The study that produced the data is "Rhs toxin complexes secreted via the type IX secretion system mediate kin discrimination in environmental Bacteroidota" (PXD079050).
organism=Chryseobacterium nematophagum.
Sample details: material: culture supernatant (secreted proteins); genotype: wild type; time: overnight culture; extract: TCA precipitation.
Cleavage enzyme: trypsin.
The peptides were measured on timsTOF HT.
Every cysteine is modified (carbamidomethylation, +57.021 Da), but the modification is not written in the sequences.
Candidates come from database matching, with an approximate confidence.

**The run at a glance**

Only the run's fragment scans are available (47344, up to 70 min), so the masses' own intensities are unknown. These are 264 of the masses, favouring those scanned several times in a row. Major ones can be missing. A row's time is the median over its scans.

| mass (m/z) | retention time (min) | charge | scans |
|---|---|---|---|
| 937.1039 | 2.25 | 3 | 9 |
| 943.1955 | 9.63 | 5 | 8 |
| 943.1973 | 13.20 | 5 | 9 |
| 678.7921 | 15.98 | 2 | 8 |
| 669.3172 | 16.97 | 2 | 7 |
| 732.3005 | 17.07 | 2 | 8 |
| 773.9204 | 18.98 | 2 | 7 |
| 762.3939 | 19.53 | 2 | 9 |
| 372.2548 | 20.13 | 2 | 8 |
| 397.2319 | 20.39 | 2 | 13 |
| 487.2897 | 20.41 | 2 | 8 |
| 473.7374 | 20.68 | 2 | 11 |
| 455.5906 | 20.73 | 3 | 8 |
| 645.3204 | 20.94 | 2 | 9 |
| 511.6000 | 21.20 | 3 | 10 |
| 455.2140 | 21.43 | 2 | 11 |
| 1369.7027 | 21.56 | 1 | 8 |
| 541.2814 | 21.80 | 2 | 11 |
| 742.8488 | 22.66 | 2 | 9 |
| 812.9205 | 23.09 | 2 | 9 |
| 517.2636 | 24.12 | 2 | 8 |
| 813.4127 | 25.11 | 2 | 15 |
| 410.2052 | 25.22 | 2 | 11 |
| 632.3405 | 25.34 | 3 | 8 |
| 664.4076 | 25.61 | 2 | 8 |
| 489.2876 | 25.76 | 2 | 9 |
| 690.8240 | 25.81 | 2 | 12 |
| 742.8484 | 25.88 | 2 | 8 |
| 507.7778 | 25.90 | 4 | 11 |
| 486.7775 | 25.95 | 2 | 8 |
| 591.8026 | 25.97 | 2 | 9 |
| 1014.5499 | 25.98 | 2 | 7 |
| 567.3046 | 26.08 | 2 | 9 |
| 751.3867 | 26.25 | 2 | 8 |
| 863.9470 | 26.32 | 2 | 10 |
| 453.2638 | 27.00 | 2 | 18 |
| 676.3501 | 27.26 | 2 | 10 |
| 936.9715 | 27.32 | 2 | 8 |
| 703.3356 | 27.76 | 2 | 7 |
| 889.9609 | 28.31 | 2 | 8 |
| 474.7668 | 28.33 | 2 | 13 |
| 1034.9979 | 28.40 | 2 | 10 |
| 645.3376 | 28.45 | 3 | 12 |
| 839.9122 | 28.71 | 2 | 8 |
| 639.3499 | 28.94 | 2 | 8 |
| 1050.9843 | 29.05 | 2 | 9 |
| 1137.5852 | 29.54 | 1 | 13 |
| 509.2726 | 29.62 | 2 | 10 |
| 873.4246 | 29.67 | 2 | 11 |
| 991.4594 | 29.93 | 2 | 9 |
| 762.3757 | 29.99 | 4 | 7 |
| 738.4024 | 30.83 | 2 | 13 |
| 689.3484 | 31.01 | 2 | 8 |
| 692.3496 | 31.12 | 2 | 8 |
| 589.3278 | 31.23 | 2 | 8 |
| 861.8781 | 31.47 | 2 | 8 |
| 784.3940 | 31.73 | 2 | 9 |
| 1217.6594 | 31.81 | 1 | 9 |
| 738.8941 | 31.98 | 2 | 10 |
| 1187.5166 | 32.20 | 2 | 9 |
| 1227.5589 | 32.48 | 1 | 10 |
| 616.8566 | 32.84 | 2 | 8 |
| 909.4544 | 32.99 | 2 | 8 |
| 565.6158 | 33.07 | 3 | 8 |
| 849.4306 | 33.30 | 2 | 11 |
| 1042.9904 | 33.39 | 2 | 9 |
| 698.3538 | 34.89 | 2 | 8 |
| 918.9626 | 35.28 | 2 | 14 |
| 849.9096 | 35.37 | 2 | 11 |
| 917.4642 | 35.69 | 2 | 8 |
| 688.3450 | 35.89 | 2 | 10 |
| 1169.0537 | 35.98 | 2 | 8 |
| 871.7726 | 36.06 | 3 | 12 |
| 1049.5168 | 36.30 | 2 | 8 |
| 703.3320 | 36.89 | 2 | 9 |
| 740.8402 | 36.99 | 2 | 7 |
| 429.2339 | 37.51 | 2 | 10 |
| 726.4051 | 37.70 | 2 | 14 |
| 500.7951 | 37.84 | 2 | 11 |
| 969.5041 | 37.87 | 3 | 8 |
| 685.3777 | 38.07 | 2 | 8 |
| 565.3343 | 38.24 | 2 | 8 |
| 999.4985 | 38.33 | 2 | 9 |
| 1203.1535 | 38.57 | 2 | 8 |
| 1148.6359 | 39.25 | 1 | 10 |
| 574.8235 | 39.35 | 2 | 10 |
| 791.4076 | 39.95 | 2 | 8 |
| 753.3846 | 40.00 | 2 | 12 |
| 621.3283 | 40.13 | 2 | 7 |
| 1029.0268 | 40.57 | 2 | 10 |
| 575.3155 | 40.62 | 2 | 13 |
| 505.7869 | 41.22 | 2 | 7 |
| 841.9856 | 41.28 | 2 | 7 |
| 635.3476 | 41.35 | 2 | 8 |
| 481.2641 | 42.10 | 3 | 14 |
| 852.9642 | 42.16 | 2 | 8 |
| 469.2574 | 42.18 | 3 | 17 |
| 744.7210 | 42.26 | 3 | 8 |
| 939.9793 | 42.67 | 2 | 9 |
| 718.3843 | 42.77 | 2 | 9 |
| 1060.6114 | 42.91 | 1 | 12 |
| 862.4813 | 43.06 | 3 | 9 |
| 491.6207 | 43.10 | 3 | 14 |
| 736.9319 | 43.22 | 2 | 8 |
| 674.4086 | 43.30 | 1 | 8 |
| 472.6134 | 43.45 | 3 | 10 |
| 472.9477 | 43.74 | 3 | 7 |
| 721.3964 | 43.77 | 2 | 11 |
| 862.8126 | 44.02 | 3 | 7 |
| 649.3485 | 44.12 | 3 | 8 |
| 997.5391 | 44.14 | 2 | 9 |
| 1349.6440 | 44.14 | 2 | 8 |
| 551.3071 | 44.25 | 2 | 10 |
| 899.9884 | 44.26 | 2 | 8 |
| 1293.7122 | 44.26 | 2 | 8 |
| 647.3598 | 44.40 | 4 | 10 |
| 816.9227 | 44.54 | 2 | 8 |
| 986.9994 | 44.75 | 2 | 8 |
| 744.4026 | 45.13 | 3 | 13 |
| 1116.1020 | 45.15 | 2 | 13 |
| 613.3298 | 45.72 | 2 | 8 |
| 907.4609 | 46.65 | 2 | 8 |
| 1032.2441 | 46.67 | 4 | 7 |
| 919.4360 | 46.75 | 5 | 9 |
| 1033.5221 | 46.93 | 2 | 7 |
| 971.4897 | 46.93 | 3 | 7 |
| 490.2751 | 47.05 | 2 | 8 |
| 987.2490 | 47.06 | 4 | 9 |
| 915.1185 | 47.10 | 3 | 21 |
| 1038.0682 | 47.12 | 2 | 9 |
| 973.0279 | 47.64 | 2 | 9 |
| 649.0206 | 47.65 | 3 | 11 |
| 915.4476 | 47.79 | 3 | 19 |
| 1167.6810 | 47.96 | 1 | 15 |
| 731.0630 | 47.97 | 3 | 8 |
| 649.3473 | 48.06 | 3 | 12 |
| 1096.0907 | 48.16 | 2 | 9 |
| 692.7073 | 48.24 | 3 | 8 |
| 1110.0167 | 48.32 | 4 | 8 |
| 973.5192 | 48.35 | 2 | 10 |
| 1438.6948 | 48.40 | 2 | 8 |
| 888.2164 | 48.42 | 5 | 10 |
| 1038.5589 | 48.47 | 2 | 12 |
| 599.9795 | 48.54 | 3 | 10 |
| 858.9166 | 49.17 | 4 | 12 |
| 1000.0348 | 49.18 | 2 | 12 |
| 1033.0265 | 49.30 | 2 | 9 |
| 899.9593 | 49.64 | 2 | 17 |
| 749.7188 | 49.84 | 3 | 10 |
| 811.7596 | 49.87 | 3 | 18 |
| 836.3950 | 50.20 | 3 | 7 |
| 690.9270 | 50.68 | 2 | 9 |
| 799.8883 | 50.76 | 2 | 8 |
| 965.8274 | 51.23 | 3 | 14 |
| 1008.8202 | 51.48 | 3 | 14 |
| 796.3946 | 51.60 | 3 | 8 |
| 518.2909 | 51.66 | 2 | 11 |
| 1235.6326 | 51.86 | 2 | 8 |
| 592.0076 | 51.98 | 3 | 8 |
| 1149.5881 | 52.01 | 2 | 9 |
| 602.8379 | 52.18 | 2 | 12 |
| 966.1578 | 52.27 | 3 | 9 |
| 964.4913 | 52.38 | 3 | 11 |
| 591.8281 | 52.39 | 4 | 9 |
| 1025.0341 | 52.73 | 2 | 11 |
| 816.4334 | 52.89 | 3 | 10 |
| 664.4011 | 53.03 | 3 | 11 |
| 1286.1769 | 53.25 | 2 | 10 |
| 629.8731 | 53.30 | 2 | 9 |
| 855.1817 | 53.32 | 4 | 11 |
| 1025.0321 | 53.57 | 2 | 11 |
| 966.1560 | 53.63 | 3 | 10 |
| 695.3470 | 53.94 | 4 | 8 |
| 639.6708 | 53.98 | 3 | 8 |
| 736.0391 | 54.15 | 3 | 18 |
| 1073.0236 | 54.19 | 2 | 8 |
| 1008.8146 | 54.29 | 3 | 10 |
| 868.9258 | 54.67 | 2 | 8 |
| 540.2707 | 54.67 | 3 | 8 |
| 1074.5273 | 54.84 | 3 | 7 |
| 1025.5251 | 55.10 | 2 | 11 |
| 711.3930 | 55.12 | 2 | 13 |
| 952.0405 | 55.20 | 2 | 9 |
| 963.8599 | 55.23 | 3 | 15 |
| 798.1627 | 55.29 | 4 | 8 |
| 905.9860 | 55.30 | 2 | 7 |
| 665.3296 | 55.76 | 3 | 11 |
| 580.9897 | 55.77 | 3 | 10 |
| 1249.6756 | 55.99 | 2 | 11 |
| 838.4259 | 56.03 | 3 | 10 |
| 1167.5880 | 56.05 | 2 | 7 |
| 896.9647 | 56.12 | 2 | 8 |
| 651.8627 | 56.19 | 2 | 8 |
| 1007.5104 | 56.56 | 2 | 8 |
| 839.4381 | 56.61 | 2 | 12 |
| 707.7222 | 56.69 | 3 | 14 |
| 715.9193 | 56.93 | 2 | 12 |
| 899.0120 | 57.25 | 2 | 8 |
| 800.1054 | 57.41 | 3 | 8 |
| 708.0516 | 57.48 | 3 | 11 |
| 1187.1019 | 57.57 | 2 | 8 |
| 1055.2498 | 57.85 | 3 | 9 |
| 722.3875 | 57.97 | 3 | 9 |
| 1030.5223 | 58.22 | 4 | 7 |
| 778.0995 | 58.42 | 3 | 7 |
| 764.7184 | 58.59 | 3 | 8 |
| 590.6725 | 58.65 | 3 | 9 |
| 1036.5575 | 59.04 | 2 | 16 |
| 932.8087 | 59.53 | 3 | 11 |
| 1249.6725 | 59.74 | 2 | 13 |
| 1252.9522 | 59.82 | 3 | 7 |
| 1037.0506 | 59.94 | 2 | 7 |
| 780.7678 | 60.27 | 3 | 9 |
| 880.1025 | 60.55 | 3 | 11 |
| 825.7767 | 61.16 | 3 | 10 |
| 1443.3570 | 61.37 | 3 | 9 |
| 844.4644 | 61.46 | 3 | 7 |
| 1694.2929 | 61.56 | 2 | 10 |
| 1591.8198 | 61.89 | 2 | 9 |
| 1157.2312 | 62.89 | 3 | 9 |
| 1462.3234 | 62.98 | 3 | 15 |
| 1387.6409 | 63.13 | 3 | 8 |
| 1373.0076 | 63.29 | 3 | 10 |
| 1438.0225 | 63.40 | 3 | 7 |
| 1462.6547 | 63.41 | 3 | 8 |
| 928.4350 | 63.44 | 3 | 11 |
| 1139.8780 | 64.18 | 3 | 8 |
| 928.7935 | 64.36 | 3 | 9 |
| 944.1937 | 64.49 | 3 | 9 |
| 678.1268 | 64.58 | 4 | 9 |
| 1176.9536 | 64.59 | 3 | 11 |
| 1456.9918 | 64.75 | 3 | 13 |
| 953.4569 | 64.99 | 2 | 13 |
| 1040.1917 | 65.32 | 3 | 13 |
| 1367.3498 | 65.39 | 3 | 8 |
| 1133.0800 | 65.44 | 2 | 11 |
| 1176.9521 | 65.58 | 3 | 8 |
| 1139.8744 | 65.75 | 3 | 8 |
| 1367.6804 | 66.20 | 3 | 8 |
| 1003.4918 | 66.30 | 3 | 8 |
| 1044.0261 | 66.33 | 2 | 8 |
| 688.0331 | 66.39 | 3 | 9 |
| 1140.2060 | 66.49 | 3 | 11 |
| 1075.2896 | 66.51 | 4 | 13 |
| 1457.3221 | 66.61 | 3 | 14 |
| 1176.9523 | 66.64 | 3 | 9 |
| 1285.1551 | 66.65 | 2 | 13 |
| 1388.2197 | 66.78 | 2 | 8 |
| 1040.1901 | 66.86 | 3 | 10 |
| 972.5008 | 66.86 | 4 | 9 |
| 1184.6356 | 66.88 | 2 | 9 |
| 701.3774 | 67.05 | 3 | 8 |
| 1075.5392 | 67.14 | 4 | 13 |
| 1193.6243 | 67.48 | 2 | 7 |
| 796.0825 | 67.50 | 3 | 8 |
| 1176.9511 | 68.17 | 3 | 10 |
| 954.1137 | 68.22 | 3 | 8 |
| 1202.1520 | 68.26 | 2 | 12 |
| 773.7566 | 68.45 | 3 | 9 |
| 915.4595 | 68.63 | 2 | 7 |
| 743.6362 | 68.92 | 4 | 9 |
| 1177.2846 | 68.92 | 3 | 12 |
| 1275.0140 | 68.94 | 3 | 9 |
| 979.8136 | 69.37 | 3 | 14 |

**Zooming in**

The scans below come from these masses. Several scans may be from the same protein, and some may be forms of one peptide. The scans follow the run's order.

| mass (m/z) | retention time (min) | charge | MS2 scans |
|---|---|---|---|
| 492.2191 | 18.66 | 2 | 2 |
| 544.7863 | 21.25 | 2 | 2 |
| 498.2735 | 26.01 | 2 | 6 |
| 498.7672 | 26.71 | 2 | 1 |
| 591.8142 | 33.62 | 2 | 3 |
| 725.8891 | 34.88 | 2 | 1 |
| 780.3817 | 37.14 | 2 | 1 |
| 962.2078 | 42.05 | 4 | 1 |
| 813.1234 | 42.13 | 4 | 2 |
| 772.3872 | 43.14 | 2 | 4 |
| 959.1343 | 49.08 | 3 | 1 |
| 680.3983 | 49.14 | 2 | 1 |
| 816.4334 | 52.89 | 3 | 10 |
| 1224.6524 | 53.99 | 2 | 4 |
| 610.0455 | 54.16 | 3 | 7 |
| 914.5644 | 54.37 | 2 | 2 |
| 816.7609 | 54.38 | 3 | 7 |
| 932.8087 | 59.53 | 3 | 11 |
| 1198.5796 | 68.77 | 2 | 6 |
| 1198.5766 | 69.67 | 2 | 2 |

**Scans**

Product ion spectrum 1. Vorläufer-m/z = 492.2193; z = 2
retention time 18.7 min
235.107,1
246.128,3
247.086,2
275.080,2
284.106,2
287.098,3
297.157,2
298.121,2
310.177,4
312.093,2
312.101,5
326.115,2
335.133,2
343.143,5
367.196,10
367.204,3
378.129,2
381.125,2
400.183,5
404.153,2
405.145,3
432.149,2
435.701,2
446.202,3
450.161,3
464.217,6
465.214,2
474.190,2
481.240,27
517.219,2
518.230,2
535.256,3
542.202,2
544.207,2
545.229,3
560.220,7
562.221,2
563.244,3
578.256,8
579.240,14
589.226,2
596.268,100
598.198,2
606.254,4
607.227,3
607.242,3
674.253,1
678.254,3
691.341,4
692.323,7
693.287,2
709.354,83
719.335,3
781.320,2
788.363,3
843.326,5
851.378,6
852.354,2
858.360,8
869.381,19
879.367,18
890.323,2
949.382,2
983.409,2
Best match: NCIDNGYK
Conf.: 99%
Protein: Streptolysin O (D1632_04105, A0A3M7LGB3)
Interpreted peaks:
247.086 → a(2)
275.080 → b(2)
287.098 → int DNG
310.177 → y(2)
335.133 → int NGY
367.196 → y(3)
400.183 → int IDNG
450.161 → int DNGY
464.217 → y(4)-NH3
481.240 → y(4)
578.256 → y(5)-H2O
579.240 → y(5)-NH3
596.268 → y(5)
674.253 → b(6)
691.341 → y(6)-H2O
692.323 → y(6)-NH3
709.354 → y(6)
851.378 → y(7)-H2O
852.354 → y(7)-NH3
869.381 → y(7)

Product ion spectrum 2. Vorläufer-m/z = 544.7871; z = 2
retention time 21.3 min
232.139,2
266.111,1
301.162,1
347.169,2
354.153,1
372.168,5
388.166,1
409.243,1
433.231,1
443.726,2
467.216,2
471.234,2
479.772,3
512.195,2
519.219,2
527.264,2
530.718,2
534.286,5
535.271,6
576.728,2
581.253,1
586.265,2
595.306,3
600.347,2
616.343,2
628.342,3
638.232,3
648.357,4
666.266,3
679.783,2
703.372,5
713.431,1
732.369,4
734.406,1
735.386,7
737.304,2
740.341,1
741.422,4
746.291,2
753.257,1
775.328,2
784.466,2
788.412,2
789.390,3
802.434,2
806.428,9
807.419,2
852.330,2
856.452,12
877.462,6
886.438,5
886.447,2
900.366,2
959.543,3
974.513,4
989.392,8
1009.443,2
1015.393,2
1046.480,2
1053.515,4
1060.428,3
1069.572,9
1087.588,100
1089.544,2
Best match: NPAASITASQ(deam)K
Conf.: 75%
Protein: Streptolysin O (D1632_04105, A0A3M7LGB3), if the peptide is right
Interpreted peaks:
266.111 → b(3)-NH3
535.271 → y(5)
648.357 → y(6)
735.386 → y(7)
788.412 → y(8)-H2O
789.390 → y(8)-NH3
806.428 → y(8)
877.462 → y(9)
974.513 → y(10)

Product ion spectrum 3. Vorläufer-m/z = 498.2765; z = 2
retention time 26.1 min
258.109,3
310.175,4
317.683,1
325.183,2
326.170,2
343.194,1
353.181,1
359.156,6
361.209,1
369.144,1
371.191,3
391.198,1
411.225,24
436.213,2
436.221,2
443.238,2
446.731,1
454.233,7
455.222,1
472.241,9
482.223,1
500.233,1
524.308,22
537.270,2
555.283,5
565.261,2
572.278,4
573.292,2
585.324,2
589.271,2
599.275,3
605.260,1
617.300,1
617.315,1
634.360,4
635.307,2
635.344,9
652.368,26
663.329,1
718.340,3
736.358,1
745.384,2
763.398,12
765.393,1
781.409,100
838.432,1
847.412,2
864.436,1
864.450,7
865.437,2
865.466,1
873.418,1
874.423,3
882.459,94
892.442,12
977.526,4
Best match: LTEQITYK
Conf.: 99%
Protein: Streptolysin O (D1632_04105, A0A3M7LGB3)
Interpreted peaks:
258.109 → int EQ
310.175 → y(2)
317.683 → y(5)-H2O²⁺
326.170 → b(3)-H2O
353.181 → int EQI-H2O
359.156 → int TEQ
371.191 → int EQI
411.225 → y(3)
454.233 → b(4)-H2O
472.241 → b(4)
524.308 → y(4)
585.324 → b(5)
634.360 → y(5)-H2O
635.344 → y(5)-NH3
652.368 → y(5)
763.398 → y(6)-H2O
781.409 → y(6)
864.450 → y(7)-H2O
865.437 → y(7)-NH3
882.459 → y(7)

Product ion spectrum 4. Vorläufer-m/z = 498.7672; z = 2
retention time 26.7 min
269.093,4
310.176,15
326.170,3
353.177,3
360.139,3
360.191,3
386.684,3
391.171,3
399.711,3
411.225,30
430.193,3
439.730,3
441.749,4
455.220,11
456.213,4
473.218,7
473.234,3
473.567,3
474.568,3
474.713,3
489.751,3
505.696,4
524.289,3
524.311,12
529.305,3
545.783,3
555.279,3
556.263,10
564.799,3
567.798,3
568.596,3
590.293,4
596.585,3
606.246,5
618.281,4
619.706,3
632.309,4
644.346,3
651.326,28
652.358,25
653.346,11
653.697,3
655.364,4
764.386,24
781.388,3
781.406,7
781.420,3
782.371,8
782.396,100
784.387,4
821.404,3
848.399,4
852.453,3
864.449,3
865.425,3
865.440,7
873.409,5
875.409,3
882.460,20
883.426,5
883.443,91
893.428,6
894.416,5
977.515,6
Relative to scan 3, this peptide measures about 0.98 Da heavier. Shared peaks include scan 3's y(2), y(3) and y(4). Shifted by that mass: that scan's y(5) to 653.346, y(6) to 782.396, y(7) to 883.443.
Best match: LTEQ(deam)ITYK
Conf.: 99%
Protein: Streptolysin O (D1632_04105, A0A3M7LGB3)
Interpreted peaks:
310.176 → y(2)
326.170 → b(3)-H2O
360.139 → int TEQ(deam)
411.225 → y(3)
455.220 → b(4)-H2O
524.311 → y(4)
653.346 → y(5)
764.386 → y(6)-H2O
782.396 → y(6)
865.425 → y(7)-H2O
883.443 → y(7)

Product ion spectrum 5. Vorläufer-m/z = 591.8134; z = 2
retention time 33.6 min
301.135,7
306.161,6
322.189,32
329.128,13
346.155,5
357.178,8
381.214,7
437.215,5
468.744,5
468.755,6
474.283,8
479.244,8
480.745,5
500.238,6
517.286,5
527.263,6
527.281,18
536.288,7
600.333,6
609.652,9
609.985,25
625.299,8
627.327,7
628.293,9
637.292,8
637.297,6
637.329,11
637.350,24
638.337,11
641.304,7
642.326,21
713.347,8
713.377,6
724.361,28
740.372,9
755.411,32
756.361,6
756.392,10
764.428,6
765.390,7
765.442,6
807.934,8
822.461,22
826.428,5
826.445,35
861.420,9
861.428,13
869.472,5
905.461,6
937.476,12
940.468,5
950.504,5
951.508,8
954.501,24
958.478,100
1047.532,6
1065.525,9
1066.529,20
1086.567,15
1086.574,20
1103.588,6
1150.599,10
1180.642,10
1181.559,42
Best match: VEQALNFAYK
Conf.: 99%
Protein: Streptolysin O (D1632_04105, A0A3M7LGB3)
Interpreted peaks:
357.178 → b(3)
381.214 → y(3)
625.299 → y(5)-NH3
637.329 → b(6)-H2O
642.326 → y(5)
755.411 → y(6)
826.445 → y(7)
937.476 → y(8)-NH3
954.501 → y(8)
1066.529 → y(9)-NH3

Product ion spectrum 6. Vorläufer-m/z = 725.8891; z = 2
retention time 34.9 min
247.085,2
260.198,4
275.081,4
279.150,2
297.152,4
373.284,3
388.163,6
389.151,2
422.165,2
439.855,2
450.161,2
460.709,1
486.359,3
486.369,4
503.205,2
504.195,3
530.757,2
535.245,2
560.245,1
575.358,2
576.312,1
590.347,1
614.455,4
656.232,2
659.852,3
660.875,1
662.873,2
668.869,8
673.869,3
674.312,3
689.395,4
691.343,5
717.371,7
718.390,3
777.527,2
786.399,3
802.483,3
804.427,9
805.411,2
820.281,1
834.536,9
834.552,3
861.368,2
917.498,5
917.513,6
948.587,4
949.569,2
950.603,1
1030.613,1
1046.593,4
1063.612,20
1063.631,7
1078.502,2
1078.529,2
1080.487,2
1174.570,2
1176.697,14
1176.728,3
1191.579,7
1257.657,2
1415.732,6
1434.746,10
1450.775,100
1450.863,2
Relative to scan 1, the neutral mass is about 467.34 Da heavier. Shared peaks include scan 1's b(2). Shifted by that mass: that scan's y(2) to 777.527 (y(6) here), y(3) to 834.552 (y(7) here), y(4) to 948.587 (y(8) here), y(5) to 1063.612 (y(9) here), y(6) to 1176.697 (y(10) here).
Best match: NCIDNGYKLILK
Conf.: 99%
Protein: Streptolysin O (D1632_04105, A0A3M7LGB3)
Interpreted peaks:
247.085 → a(2)
260.198 → y(2)
275.081 → b(2)
373.284 → y(3)
388.163 → b(3)
389.151 → int CID
450.161 → int DNGY
486.369 → y(4)
530.757 → b(9)-H2O²⁺
614.455 → y(5)
659.852 → y(11)-H2O²⁺
668.869 → y(11)²⁺
717.371 → precursor-NH3²⁺
777.527 → y(6)
820.281 → b(7)-NH3
834.552 → y(7)
948.587 → y(8)
1046.593 → y(9)-NH3
1063.612 → y(9)
1078.502 → b(9)
1174.570 → b(10)-NH3
1176.697 → y(10)
1191.579 → b(10)
1450.775 → precursor

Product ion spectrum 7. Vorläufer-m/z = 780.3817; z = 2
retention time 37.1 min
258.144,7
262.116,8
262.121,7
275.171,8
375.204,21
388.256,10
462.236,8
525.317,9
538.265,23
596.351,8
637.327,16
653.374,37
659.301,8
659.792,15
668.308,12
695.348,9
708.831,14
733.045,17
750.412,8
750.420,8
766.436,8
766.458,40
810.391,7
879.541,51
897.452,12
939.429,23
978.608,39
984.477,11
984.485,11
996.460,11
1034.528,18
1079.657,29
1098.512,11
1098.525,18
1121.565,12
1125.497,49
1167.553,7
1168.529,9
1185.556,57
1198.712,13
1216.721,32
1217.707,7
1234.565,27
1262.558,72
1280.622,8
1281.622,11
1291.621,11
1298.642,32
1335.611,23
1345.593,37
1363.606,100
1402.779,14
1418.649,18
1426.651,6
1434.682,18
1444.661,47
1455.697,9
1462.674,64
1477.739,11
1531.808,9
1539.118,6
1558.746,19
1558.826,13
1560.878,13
Best match: NFLSNSM(ox)LVNNYK
Conf.: 99%
Protein: Streptolysin O (D1632_04105, A0A3M7LGB3)
Interpreted peaks:
262.121 → b(2)
375.204 → b(3)
462.236 → b(4)
538.265 → y(4)
637.327 → y(5)
750.412 → y(6)
897.452 → y(7)
984.485 → y(8)
1034.528 → y(9)-CH4SO
1098.525 → y(9)
1121.565 → y(10)-CH4SO
1167.553 → y(10)-H2O
1168.529 → y(10)-NH3
1185.556 → y(10)
1280.622 → y(11)-H2O
1281.622 → y(11)-NH3
1298.642 → y(11)

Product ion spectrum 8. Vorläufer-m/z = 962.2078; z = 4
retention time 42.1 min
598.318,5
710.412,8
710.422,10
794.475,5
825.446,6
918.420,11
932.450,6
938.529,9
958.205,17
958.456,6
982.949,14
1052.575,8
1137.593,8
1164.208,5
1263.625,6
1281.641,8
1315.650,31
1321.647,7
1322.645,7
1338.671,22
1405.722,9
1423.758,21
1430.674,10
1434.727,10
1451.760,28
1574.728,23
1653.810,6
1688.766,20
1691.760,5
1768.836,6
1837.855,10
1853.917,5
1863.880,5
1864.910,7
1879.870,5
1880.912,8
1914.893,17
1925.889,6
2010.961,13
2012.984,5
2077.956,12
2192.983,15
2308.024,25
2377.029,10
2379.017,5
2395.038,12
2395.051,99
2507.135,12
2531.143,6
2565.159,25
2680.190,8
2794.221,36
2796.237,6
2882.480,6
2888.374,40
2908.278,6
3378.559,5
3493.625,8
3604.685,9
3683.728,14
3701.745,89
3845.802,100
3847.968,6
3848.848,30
Best match: GSPINKIDLNNDGISDDLEFNGSDPSYHPSISYHK
Conf.: 99%
Protein: Streptolysin O (D1632_04105, A0A3M7LGB3)
Interpreted peaks:
710.422 → b(7)
825.446 → b(8)
918.420 → y(16)²⁺
932.450 → b(18)-H2O²⁺
938.529 → b(9)
982.949 → y(17)²⁺
1052.575 → b(10)
1263.625 → b(12)-H2O
1281.641 → b(12)
1315.650 → y(11)
1321.647 → b(13)-NH3
1322.645 → b(13)-NH3 M+1
1338.671 → b(13)
1423.758 → a(14)
1430.674 → y(12)
1434.727 → b(14)-NH3
1451.760 → b(14)
1574.728 → y(14)
1653.810 → b(16)
1688.766 → y(15)
1691.760 → b(32)-NH3²⁺
1768.836 → b(17)
1864.910 → b(18)-NH3
2010.961 → b(19)
2077.956 → y(18)
2192.983 → y(19)
2308.024 → y(20)
2377.029 → y(21)-H2O
2395.051 → y(21)
2531.143 → b(24)
2565.159 → y(23)
2680.190 → y(24)
2794.221 → y(25)
2908.278 → y(26)
3604.685 → y(32)
3683.728 → y(33)-H2O
3701.745 → y(33)
3845.802 → precursor

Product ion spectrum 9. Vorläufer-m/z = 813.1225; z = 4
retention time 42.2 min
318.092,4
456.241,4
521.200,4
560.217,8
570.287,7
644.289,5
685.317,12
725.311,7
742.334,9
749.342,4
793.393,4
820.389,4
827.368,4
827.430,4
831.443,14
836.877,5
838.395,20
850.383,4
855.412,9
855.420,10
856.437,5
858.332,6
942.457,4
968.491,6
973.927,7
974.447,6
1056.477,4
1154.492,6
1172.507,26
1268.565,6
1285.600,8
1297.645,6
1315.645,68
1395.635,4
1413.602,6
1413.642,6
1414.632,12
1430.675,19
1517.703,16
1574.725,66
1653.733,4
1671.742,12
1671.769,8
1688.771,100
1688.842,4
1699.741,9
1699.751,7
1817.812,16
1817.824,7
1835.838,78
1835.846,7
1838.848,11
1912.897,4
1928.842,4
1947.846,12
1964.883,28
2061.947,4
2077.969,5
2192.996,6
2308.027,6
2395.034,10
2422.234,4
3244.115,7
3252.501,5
Relative to scan 8, this peptide measures about 596.34 Da lighter. Shared peaks include scan 8's y(11), y(12), y(14), y(15), y(18), y(19), y(20) and y(21). Moved by the same mass: that scan's b(10) to 456.241 (b(4) here), b(13) to 742.334 (b(7) here), b(14) to 855.420 (b(8) here), b(17) to 1172.507 (b(11) here), b(19) to 1414.632 (b(13) here).
Best match: IDLNNDGISDDLEFNGSDPSYHPSISYHK
Conf.: 99%
Protein: Streptolysin O (D1632_04105, A0A3M7LGB3)
Interpreted peaks:
318.092 → int SDD
456.241 → b(4)
570.287 → b(5)
685.317 → b(6)
725.311 → b(7)-NH3
742.334 → b(7)
827.430 → a(8)
831.443 → y(7)
838.395 → b(8)-NH3
855.420 → b(8)
942.457 → b(9)
968.491 → y(8)
973.927 → y(17)-H2O²⁺
974.447 → y(17)-NH3²⁺
1172.507 → b(11)
1268.565 → b(12)-NH3
1285.600 → b(12)
1297.645 → y(11)-H2O
1315.645 → y(11)
1413.642 → y(12)-NH3
1414.632 → b(13)
1430.675 → y(12)
1517.703 → y(13)
1574.725 → y(14)
1671.742 → y(15)-NH3
1688.771 → y(15)
1817.824 → y(16)-H2O
1835.838 → y(16)
1947.846 → y(17)-NH3
1964.883 → y(17)
2077.969 → y(18)
2192.996 → y(19)
2308.027 → y(20)
2395.034 → y(21)

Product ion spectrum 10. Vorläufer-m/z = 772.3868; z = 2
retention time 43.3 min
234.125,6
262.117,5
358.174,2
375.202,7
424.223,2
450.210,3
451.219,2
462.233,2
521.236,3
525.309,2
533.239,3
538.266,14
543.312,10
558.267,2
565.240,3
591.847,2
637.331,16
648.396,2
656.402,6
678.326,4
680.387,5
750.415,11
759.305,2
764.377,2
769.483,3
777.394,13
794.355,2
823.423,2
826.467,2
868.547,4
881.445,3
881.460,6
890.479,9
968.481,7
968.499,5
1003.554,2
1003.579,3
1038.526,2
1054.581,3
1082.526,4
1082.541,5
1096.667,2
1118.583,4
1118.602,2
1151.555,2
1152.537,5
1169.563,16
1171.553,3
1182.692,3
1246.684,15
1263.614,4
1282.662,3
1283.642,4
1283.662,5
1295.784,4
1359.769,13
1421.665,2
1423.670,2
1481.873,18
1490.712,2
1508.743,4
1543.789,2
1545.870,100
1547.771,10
Compared with scan 7, the neutral mass is about 15.99 Da lighter. Recurring here: scan 7's b(2), b(3), b(4), y(4), y(5) and y(6). Moved by the same mass: that scan's y(7) to 881.460, y(8) to 968.481, y(9) to 1082.526, y(10) to 1169.563, y(11) to 1282.662.
Best match: NFLSNSMLVNNYK
Conf.: 99%
Protein: Streptolysin O (D1632_04105, A0A3M7LGB3)
Interpreted peaks:
234.125 → a(2)
262.117 → b(2)
358.174 → b(3)-NH3
375.202 → b(3)
424.223 → y(3)
462.233 → b(4)
521.236 → y(4)-NH3
538.266 → y(4)
558.267 → b(5)-H2O
637.331 → y(5)
750.415 → y(6)
794.355 → b(7)
881.460 → y(7)
968.481 → y(8)
1082.526 → y(9)
1151.555 → y(10)-H2O
1152.537 → y(10)-NH3
1169.563 → y(10)
1282.662 → y(11)
1283.662 → y(11) M+1

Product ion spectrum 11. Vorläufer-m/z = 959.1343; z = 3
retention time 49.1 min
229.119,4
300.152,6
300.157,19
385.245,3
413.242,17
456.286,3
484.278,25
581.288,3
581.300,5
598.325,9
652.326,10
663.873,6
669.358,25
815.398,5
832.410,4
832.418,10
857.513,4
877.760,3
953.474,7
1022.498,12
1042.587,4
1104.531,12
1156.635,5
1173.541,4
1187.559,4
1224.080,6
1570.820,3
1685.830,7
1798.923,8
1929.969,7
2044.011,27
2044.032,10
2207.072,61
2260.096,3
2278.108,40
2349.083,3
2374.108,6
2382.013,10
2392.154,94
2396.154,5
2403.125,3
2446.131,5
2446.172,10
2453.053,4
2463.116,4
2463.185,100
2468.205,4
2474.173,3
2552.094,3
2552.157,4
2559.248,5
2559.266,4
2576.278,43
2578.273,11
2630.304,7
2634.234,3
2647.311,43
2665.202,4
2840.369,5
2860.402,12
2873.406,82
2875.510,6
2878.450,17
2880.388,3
Best match: DLALANAYNMIDEDGINGGAPAKLEATK
Conf.: 90%
Protein: Streptolysin O (D1632_04105, A0A3M7LGB3)
Interpreted peaks:
229.119 → b(2)
300.157 → b(3)
385.245 → a(4)
413.242 → b(4)
456.286 → a(5)
484.278 → b(5)
581.288 → b(6)-NH3
598.325 → b(6)
652.326 → b(7)-NH3
663.873 → y(14)²⁺
669.358 → b(7)
815.398 → b(8)-NH3
832.418 → b(8)
857.513 → y(8)
953.474 → precursor-NH3³⁺
1022.498 → y(20)²⁺
1042.587 → y(11)
1156.635 → y(12)
1570.820 → y(16)
1685.830 → y(17)
1798.923 → y(18)
1929.969 → y(19)
2044.011 → y(20)
2207.072 → y(21)
2260.096 → y(22)-H2O
2278.108 → y(22)
2392.154 → y(23)
2446.172 → y(24)-NH3
2463.185 → y(24)
2559.248 → y(25)-NH3
2576.278 → y(25)
2630.304 → y(26)-NH3
2647.311 → y(26)

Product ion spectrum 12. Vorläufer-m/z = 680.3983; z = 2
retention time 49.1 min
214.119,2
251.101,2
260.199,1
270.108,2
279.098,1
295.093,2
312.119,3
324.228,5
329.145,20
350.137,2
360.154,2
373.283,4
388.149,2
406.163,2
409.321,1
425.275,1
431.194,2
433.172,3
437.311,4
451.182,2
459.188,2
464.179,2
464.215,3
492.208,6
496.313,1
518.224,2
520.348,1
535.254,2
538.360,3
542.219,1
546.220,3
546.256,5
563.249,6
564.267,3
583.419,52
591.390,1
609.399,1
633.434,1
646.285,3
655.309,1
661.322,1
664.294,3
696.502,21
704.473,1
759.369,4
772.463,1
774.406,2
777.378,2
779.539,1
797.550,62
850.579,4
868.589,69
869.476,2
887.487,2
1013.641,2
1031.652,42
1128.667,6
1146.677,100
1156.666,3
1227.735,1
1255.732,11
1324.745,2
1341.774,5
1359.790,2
Best match: NVDYATLPIIIK
Conf.: 99%
Protein: Streptolysin O (D1632_04105, A0A3M7LGB3)
Interpreted peaks:
214.119 → b(2)
251.101 → int DY-CO
260.199 → y(2)
279.098 → int DY
312.119 → b(3)-NH3
324.228 → int LPI
329.145 → b(3)
350.137 → int DYA
373.283 → y(3)
425.275 → int TLPI
437.311 → int LPII
451.182 → int DYAT
464.215 → a(4)
492.208 → b(4)
535.254 → a(5)
546.220 → b(5)-NH3
563.249 → b(5)
583.419 → y(5)
646.285 → b(6)-H2O
664.294 → b(6)
696.502 → y(6)
759.369 → b(7)-H2O
777.378 → b(7)
779.539 → y(7)-H2O
797.550 → y(7)
850.579 → y(8)-H2O
868.589 → y(8)
1013.641 → y(9)-H2O
1031.652 → y(9)
1128.667 → y(10)-H2O
1146.677 → y(10)
1227.735 → y(11)-H2O
1359.790 → precursor

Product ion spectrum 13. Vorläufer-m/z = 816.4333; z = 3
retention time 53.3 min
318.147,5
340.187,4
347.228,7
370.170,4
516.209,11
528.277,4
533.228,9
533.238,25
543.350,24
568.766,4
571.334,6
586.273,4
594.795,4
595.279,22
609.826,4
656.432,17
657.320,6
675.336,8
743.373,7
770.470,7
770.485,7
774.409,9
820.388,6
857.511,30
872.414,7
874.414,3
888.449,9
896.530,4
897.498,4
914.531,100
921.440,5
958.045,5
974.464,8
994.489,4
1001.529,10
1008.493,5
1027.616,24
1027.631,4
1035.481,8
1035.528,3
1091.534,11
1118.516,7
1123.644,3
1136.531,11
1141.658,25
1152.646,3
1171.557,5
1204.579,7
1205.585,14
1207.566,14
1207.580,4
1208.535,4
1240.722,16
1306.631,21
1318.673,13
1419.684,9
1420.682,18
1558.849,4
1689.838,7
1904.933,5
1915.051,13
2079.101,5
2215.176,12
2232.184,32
Best match: TNPGYPIEYTAVNIGSNLPVTVK
Conf.: 99%
Protein: Streptolysin O (D1632_04105, A0A3M7LGB3)
Interpreted peaks:
318.147 → int PGY
340.187 → int PIE
347.228 → y(3)
370.170 → b(4)
516.209 → b(5)-NH3
533.238 → b(5)
543.350 → y(5)
571.334 → y(11)²⁺
656.432 → y(6)
657.320 → int PGYPIE
675.336 → int PIEYTA
743.373 → b(7)
770.470 → y(7)
857.511 → y(8)
872.414 → b(8)
896.530 → y(9)-H2O
897.498 → y(9)-NH3
914.531 → y(9)
958.045 → y(18)²⁺
1027.616 → y(10)
1035.481 → b(9)
1118.516 → b(10)-H2O
1123.644 → y(11)-H2O
1136.531 → b(10)
1141.658 → y(11)
1207.566 → b(11)
1240.722 → y(12)
1306.631 → b(12)
1420.682 → b(13)
1558.849 → y(15)-NH3
1904.933 → b(18)
1915.051 → y(18)
2215.176 → y(21)-NH3
2232.184 → y(21)

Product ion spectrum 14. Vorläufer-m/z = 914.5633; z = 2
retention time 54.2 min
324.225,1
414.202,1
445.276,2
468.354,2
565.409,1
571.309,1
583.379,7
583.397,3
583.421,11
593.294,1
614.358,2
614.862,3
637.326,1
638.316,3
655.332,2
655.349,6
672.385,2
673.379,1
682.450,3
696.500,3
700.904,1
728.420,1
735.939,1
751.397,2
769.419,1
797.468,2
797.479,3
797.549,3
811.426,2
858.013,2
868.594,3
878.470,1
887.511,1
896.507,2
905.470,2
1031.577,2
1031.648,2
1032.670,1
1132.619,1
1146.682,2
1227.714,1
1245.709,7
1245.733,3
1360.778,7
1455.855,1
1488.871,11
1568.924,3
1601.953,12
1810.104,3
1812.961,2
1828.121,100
Relative to scan 12, the neutral mass is about 468.33 Da heavier. The peaks in common include that scan's y(5), y(6), y(7), y(8), y(9) and y(10). Moved by the same mass: that scan's b(2) to 682.450 (b(6) here), b(3) to 797.479 (b(7) here), b(5) to 1031.577 (b(9) here), b(6) to 1132.619 (b(10) here), b(7) to 1245.709 (b(11) here).
Best match: LILKN(deam)VDYATLPIIIK
Conf.: 99%
Protein: Streptolysin O (D1632_04105, A0A3M7LGB3)
Interpreted peaks:
468.354 → b(4)
583.379 → b(5)
583.421 → y(5)
614.358 → b(11)-H2O²⁺
614.862 → y(11)-NH3²⁺
672.385 → y(12)-NH3²⁺
682.450 → b(6)
696.500 → y(6)
728.420 → b(13)²⁺
735.939 → y(13)-H2O²⁺
797.479 → b(7)
797.549 → y(7)
858.013 → y(15)²⁺
868.594 → y(8)
1031.577 → b(9)
1031.648 → y(9)
1132.619 → b(10)
1146.682 → y(10)
1227.714 → b(11)-H2O
1245.709 → b(11)
1245.733 → y(11)
1360.778 → y(12)
1455.855 → b(13)
1488.871 → y(13)
1568.924 → b(14)
1601.953 → y(14)
1828.121 → precursor

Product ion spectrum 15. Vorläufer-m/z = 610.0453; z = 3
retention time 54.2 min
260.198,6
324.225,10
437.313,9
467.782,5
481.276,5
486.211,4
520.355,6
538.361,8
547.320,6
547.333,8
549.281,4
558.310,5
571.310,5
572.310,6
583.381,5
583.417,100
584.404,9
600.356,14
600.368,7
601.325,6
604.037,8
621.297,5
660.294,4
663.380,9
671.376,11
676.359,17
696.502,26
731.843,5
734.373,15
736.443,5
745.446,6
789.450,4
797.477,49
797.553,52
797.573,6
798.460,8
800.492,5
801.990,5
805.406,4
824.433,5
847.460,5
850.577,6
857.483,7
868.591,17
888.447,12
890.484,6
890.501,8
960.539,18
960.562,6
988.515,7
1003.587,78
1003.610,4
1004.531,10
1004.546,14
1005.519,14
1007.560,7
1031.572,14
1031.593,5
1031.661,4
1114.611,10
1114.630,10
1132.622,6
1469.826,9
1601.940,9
The same neutral mass as scan 14, in a different charge state and at about the same time. Recurring here: that scan's b(9), b(10), y(5), y(6), y(7), y(8), y(9) and y(14).
Best match: LILKN(deam)VDYATLPIIIK
Conf.: 95%
Protein: Streptolysin O (D1632_04105, A0A3M7LGB3)
Interpreted peaks:
260.198 → y(2)
437.313 → int LPII
558.310 → b(10)-NH3²⁺
583.381 → b(5)
583.417 → y(5)
604.037 → precursor-H2O³⁺
663.380 → b(12)-NH3²⁺
696.502 → y(6)
797.477 → b(7)
797.553 → y(7)
850.577 → y(8)-H2O
868.591 → y(8)
960.539 → b(8)
1003.587 → a(9)
1031.572 → b(9)
1031.661 → y(9)
1114.611 → b(10)-H2O
1132.622 → b(10)
1601.940 → y(14)

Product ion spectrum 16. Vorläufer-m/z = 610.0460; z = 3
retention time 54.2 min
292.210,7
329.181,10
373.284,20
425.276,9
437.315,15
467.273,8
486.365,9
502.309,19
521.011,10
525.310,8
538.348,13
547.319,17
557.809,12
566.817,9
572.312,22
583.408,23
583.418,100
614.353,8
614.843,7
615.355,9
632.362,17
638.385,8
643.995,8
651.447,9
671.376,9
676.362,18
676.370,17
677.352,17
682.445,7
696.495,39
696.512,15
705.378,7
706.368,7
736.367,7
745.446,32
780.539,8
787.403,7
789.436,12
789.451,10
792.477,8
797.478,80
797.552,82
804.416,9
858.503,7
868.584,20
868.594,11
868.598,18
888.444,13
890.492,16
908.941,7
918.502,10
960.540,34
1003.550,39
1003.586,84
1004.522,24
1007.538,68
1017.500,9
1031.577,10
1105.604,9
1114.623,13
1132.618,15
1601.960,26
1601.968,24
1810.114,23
Same precursor as scan 15 and at about the same time. Recurring here: that scan's b(8), b(9), b(10), y(5), y(6), y(7), y(8) and y(14).
Best match: LILKN(deam)VDYATLPIIIK
Conf.: 95%
Protein: Streptolysin O (D1632_04105, A0A3M7LGB3)
Interpreted peaks:
292.210 → y(5)²⁺
373.284 → y(3)
425.276 → int TLPI
437.315 → int LPII
486.365 → y(4)
557.809 → b(10)-H2O²⁺
566.817 → b(10)²⁺
583.418 → y(5)
614.353 → b(11)-H2O²⁺
614.843 → b(11)-NH3²⁺
682.445 → b(6)
696.495 → y(6)
792.477 → y(14)-H2O²⁺
797.478 → b(7)
797.552 → y(7)
868.584 → y(8)
960.540 → b(8)
1003.586 → a(9)
1031.577 → b(9)
1114.623 → b(10)-H2O
1132.618 → b(10)
1601.960 → y(14)

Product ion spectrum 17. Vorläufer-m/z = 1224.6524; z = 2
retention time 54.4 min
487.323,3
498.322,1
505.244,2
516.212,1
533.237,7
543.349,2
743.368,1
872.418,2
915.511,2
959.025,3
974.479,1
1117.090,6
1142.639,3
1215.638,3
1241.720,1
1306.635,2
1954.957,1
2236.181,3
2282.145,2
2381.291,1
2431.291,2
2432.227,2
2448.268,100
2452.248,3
Compared with scan 13, this peptide measures about 1.01 Da heavier. Recurring here: scan 13's b(5), b(7), b(8), b(12) and y(5). Shifted by that mass: that scan's y(12) to 1241.720.
Best match: TNPGYPIEYTAVNIGSN(deam)LPVTVK
Conf.: 80%
Protein: Streptolysin O (D1632_04105, A0A3M7LGB3), if the peptide is right
Interpreted peaks:
505.244 → a(5)
516.212 → b(5)-NH3
533.237 → b(5)
543.349 → y(5)
743.368 → b(7)
872.418 → b(8)
915.511 → y(9)
1117.090 → y(21)²⁺
1142.639 → y(11)
1215.638 → precursor-H2O²⁺
1241.720 → y(12)
1306.635 → b(12)
2448.268 → precursor

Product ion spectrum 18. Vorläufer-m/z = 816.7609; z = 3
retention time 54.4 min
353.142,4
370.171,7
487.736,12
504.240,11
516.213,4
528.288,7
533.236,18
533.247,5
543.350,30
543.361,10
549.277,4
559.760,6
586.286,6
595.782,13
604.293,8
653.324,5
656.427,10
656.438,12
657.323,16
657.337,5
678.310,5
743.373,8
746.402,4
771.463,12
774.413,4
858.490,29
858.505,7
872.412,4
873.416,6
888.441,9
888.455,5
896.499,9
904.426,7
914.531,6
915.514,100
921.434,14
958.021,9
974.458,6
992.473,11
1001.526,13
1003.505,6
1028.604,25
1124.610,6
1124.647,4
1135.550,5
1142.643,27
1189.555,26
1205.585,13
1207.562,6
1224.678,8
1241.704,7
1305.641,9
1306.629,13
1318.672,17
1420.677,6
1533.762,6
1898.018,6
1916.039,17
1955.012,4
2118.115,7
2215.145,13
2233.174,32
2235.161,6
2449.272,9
Against scan 13, this peptide measures about 0.98 Da heavier. The peaks in common include scan 13's b(5), b(7), b(8), b(11), b(12), b(13), y(5) and y(6). Shifted by that mass: scan 13's y(7) to 771.463, y(8) to 858.490, y(9) to 915.514, y(10) to 1028.604, y(11) to 1142.643.
Best match: TNPGYPIEYTAVNIGSN(deam)LPVTVK
Conf.: 99%
Protein: Streptolysin O (D1632_04105, A0A3M7LGB3)
Interpreted peaks:
353.142 → b(4)-NH3
370.171 → b(4)
516.213 → b(5)-NH3
533.236 → b(5)
543.350 → y(5)
656.438 → y(6)
657.323 → int PGYPIE
743.373 → b(7)
771.463 → y(7)
858.490 → y(8)
872.412 → b(8)
915.514 → y(9)
1028.604 → y(10)
1142.643 → y(11)
1189.555 → b(11)-H2O
1207.562 → b(11)
1224.678 → y(12)-NH3
1241.704 → y(12)
1306.629 → b(12)
1420.677 → b(13)
1533.762 → b(14)
1898.018 → y(18)-H2O
1916.039 → y(18)
2118.115 → y(20)-H2O
2215.145 → y(21)-H2O
2233.174 → y(21)

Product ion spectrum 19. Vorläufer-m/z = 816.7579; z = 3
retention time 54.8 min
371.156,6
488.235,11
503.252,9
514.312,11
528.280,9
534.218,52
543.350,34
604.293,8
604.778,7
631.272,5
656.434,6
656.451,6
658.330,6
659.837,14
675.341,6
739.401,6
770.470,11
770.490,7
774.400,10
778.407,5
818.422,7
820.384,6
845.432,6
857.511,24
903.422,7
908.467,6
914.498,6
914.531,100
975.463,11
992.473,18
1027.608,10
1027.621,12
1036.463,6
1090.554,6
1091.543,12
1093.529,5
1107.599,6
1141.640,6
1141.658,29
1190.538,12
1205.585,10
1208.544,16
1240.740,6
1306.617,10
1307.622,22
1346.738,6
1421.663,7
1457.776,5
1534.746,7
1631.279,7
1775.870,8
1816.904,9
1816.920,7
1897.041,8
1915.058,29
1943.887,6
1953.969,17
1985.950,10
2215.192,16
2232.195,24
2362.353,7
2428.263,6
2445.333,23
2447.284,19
Relative to scan 13, the neutral mass is about 0.97 Da heavier. Shared peaks include that scan's y(6), y(7), y(8), y(9), y(10), y(11), y(18) and y(21). Moved by the same mass: scan 13's b(5) to 534.218, b(9) to 1036.463, b(11) to 1208.544, b(12) to 1307.622, b(13) to 1421.663.
Best match: TN(deam)PGYPIEYTAVNIGSNLPVTVK
Conf.: 95%
Protein: Streptolysin O (D1632_04105, A0A3M7LGB3)
Interpreted peaks:
371.156 → b(4)
503.252 → int YPIE
514.312 → y(10)²⁺
528.280 → int PGYPI
534.218 → b(5)
543.350 → y(5)
631.272 → b(6)
656.434 → y(6)
770.470 → y(7)
857.511 → y(8)
914.531 → y(9)
1027.608 → y(10)
1036.463 → b(9)
1107.599 → y(21)-H2O²⁺
1141.658 → y(11)
1190.538 → b(11)-H2O
1208.544 → b(11)
1307.622 → b(12)
1421.663 → b(13)
1534.746 → b(14)
1897.041 → y(18)-H2O
1915.058 → y(18)
1985.950 → b(19)-NH3
2232.195 → y(21)

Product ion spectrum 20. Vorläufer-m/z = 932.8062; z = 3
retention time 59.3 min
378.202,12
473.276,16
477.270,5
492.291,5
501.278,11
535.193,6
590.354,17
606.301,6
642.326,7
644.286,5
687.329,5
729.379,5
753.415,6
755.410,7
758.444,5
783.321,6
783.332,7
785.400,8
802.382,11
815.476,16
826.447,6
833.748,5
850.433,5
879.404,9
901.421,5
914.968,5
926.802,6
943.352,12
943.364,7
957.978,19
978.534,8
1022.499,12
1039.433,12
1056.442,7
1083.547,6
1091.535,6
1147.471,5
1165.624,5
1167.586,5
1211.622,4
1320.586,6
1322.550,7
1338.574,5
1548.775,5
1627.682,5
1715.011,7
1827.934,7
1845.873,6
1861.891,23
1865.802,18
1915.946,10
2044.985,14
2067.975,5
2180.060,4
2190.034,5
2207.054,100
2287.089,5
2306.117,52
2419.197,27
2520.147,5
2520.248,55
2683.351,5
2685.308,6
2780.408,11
Compared with scan 5, the neutral mass is about 1613.78 Da heavier. Shared peaks include that scan's y(5), y(6) and y(7).
Best match: LYTLVYESEESATKVEQALNFAYK
Conf.: 99%
Protein: Streptolysin O (D1632_04105, A0A3M7LGB3)
Interpreted peaks:
378.202 → b(3)
473.276 → b(4)-H2O
477.270 → int YTLV
590.354 → b(5)
642.326 → y(5)
753.415 → b(6)
755.410 → y(6)
826.447 → y(7)
926.802 → precursor-H2O³⁺
957.978 → y(17)²⁺
1022.499 → y(18)²⁺
1083.547 → y(9)
1827.934 → y(16)
2190.034 → y(19)-NH3
2207.054 → y(19)
2306.117 → y(20)
2419.197 → y(21)
2520.248 → y(22)
2683.351 → y(23)

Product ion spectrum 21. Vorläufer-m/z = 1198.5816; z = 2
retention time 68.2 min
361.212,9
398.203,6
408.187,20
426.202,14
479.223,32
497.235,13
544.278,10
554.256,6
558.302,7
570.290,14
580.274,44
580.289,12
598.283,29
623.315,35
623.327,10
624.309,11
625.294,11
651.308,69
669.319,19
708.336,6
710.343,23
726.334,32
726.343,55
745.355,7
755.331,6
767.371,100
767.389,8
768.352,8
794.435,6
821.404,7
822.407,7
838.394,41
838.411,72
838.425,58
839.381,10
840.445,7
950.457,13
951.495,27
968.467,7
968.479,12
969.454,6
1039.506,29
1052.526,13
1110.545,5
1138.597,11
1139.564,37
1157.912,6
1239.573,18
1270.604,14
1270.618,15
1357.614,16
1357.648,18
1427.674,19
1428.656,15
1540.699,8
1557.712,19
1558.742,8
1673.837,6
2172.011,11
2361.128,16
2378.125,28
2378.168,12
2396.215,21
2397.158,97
Best match: (pyro)-QLGGSATAGLEASMSTLAGSFDSVR
Conf.: 99%
Protein: Streptolysin O (D1632_04105, A0A3M7LGB3)
Interpreted peaks:
398.203 → a(5)
408.187 → b(5)-H2O
426.202 → b(5)
479.223 → b(6)-H2O
497.235 → b(6)
570.290 → a(7)
580.274 → b(7)-H2O
598.283 → b(7)
623.315 → y(5)
651.308 → b(8)-H2O
669.319 → b(8)
708.336 → b(9)-H2O
710.343 → y(6)
726.343 → b(9)
767.371 → y(7)
821.404 → b(10)-H2O
822.407 → b(10)-NH3
838.411 → y(8)
950.457 → y(19)²⁺
951.495 → y(9)
968.467 → b(11)
1039.506 → b(12)
1052.526 → y(10)
1139.564 → y(11)
1239.573 → b(14)-H2O
1270.604 → y(12)
1357.648 → y(13)
1427.674 → b(16)-H2O
1428.656 → y(14)
1540.699 → y(15)-NH3
1557.712 → y(15)
1558.742 → b(17)
2172.011 → y(23)

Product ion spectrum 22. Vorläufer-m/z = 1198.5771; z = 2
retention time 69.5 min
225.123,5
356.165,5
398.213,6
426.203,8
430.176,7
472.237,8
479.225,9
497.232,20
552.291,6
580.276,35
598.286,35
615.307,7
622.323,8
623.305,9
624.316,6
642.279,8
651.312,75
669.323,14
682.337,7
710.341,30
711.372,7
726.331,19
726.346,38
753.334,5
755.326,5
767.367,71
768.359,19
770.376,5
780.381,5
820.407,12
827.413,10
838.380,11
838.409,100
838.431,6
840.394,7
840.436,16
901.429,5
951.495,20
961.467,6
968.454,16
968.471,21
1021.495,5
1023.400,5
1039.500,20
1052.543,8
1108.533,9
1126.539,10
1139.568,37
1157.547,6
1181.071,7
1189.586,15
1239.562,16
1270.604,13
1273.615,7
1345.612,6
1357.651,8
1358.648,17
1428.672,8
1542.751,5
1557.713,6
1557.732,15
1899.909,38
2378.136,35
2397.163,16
The same precursor as scan 21. Recurring here: scan 21's y(8), y(9), y(10), y(11), y(12), y(13), y(14) and y(15).
Best match: (pyro)-QLGGSATAGLEASMSTLAGSFDSVR
Conf.: 99%
Protein: Streptolysin O (D1632_04105, A0A3M7LGB3)
Interpreted peaks:
225.123 → b(2)
426.203 → b(5)
479.225 → b(6)-H2O
497.232 → b(6)
580.276 → b(7)-H2O
598.286 → b(7)
623.305 → y(5)
651.312 → b(8)-H2O
669.323 → b(8)
710.341 → y(6)
726.346 → b(9)
767.367 → y(7)
820.407 → y(8)-H2O
838.409 → y(8)
951.495 → y(9)
968.471 → b(11)
1021.495 → b(12)-H2O
1039.500 → b(12)
1052.543 → y(10)
1108.533 → b(13)-H2O
1126.539 → b(13)
1139.568 → y(11)
1189.586 → precursor-H2O²⁺
1239.562 → b(14)-H2O
1270.604 → y(12)
1357.651 → y(13)
1428.672 → y(14)
1557.713 → y(15)
1899.909 → y(19)

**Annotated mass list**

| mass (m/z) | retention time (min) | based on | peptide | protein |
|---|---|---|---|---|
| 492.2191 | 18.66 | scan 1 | NCIDNGYK | Streptolysin O (A0A3M7LGB3) |
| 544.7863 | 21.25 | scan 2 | NPAASITASQ(deam)K (uncertain) | Streptolysin O (A0A3M7LGB3), if the peptide is right |
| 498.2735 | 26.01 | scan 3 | LTEQITYK | Streptolysin O (A0A3M7LGB3) |
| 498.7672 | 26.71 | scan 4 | LTEQ(deam)ITYK | Streptolysin O (A0A3M7LGB3) |
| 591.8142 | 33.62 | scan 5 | VEQALNFAYK | Streptolysin O (A0A3M7LGB3) |
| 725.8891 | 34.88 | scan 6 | NCIDNGYKLILK | Streptolysin O (A0A3M7LGB3) |
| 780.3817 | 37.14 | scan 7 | NFLSNSM(ox)LVNNYK | Streptolysin O (A0A3M7LGB3) |
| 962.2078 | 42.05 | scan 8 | GSPINKIDLNNDGISDDLEFNGSDPSYHPSISYHK | Streptolysin O (A0A3M7LGB3) |
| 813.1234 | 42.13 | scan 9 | IDLNNDGISDDLEFNGSDPSYHPSISYHK | Streptolysin O (A0A3M7LGB3) |
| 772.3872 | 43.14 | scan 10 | NFLSNSMLVNNYK | Streptolysin O (A0A3M7LGB3) |
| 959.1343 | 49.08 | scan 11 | DLALANAYNMIDEDGINGGAPAKLEATK | Streptolysin O (A0A3M7LGB3) |
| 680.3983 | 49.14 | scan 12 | NVDYATLPIIIK | Streptolysin O (A0A3M7LGB3) |
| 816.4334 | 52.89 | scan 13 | TNPGYPIEYTAVNIGSNLPVTVK | Streptolysin O (A0A3M7LGB3) |
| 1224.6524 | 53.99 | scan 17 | TNPGYPIEYTAVNIGSN(deam)LPVTVK (uncertain) | Streptolysin O (A0A3M7LGB3), if the peptide is right |
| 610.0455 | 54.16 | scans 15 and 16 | LILKN(deam)VDYATLPIIIK | Streptolysin O (A0A3M7LGB3) |
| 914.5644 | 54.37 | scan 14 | LILKN(deam)VDYATLPIIIK | Streptolysin O (A0A3M7LGB3) |
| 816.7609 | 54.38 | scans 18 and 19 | TNPGYPIEYTAVNIGSN(deam)LPVTVK | Streptolysin O (A0A3M7LGB3) |
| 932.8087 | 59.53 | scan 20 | LYTLVYESEESATKVEQALNFAYK | Streptolysin O (A0A3M7LGB3) |
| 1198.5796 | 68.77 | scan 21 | (pyro)-QLGGSATAGLEASMSTLAGSFDSVR | Streptolysin O (A0A3M7LGB3) |
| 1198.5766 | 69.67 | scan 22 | (pyro)-QLGGSATAGLEASMSTLAGSFDSVR | Streptolysin O (A0A3M7LGB3) |

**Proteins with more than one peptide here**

- Scans 1, 3, 4, 5, 6, 7, 8, 9, 10, 11, 12, 13, 14, 15, 16, 18, 19, 20, 21 and 22: 13 peptides of Streptolysin O (D1632_04105, A0A3M7LGB3). These scans cover residues 269-292, 319-343, 355-409 and 442-517 of its 531 residues. Scans 2 and 17 may belong here too.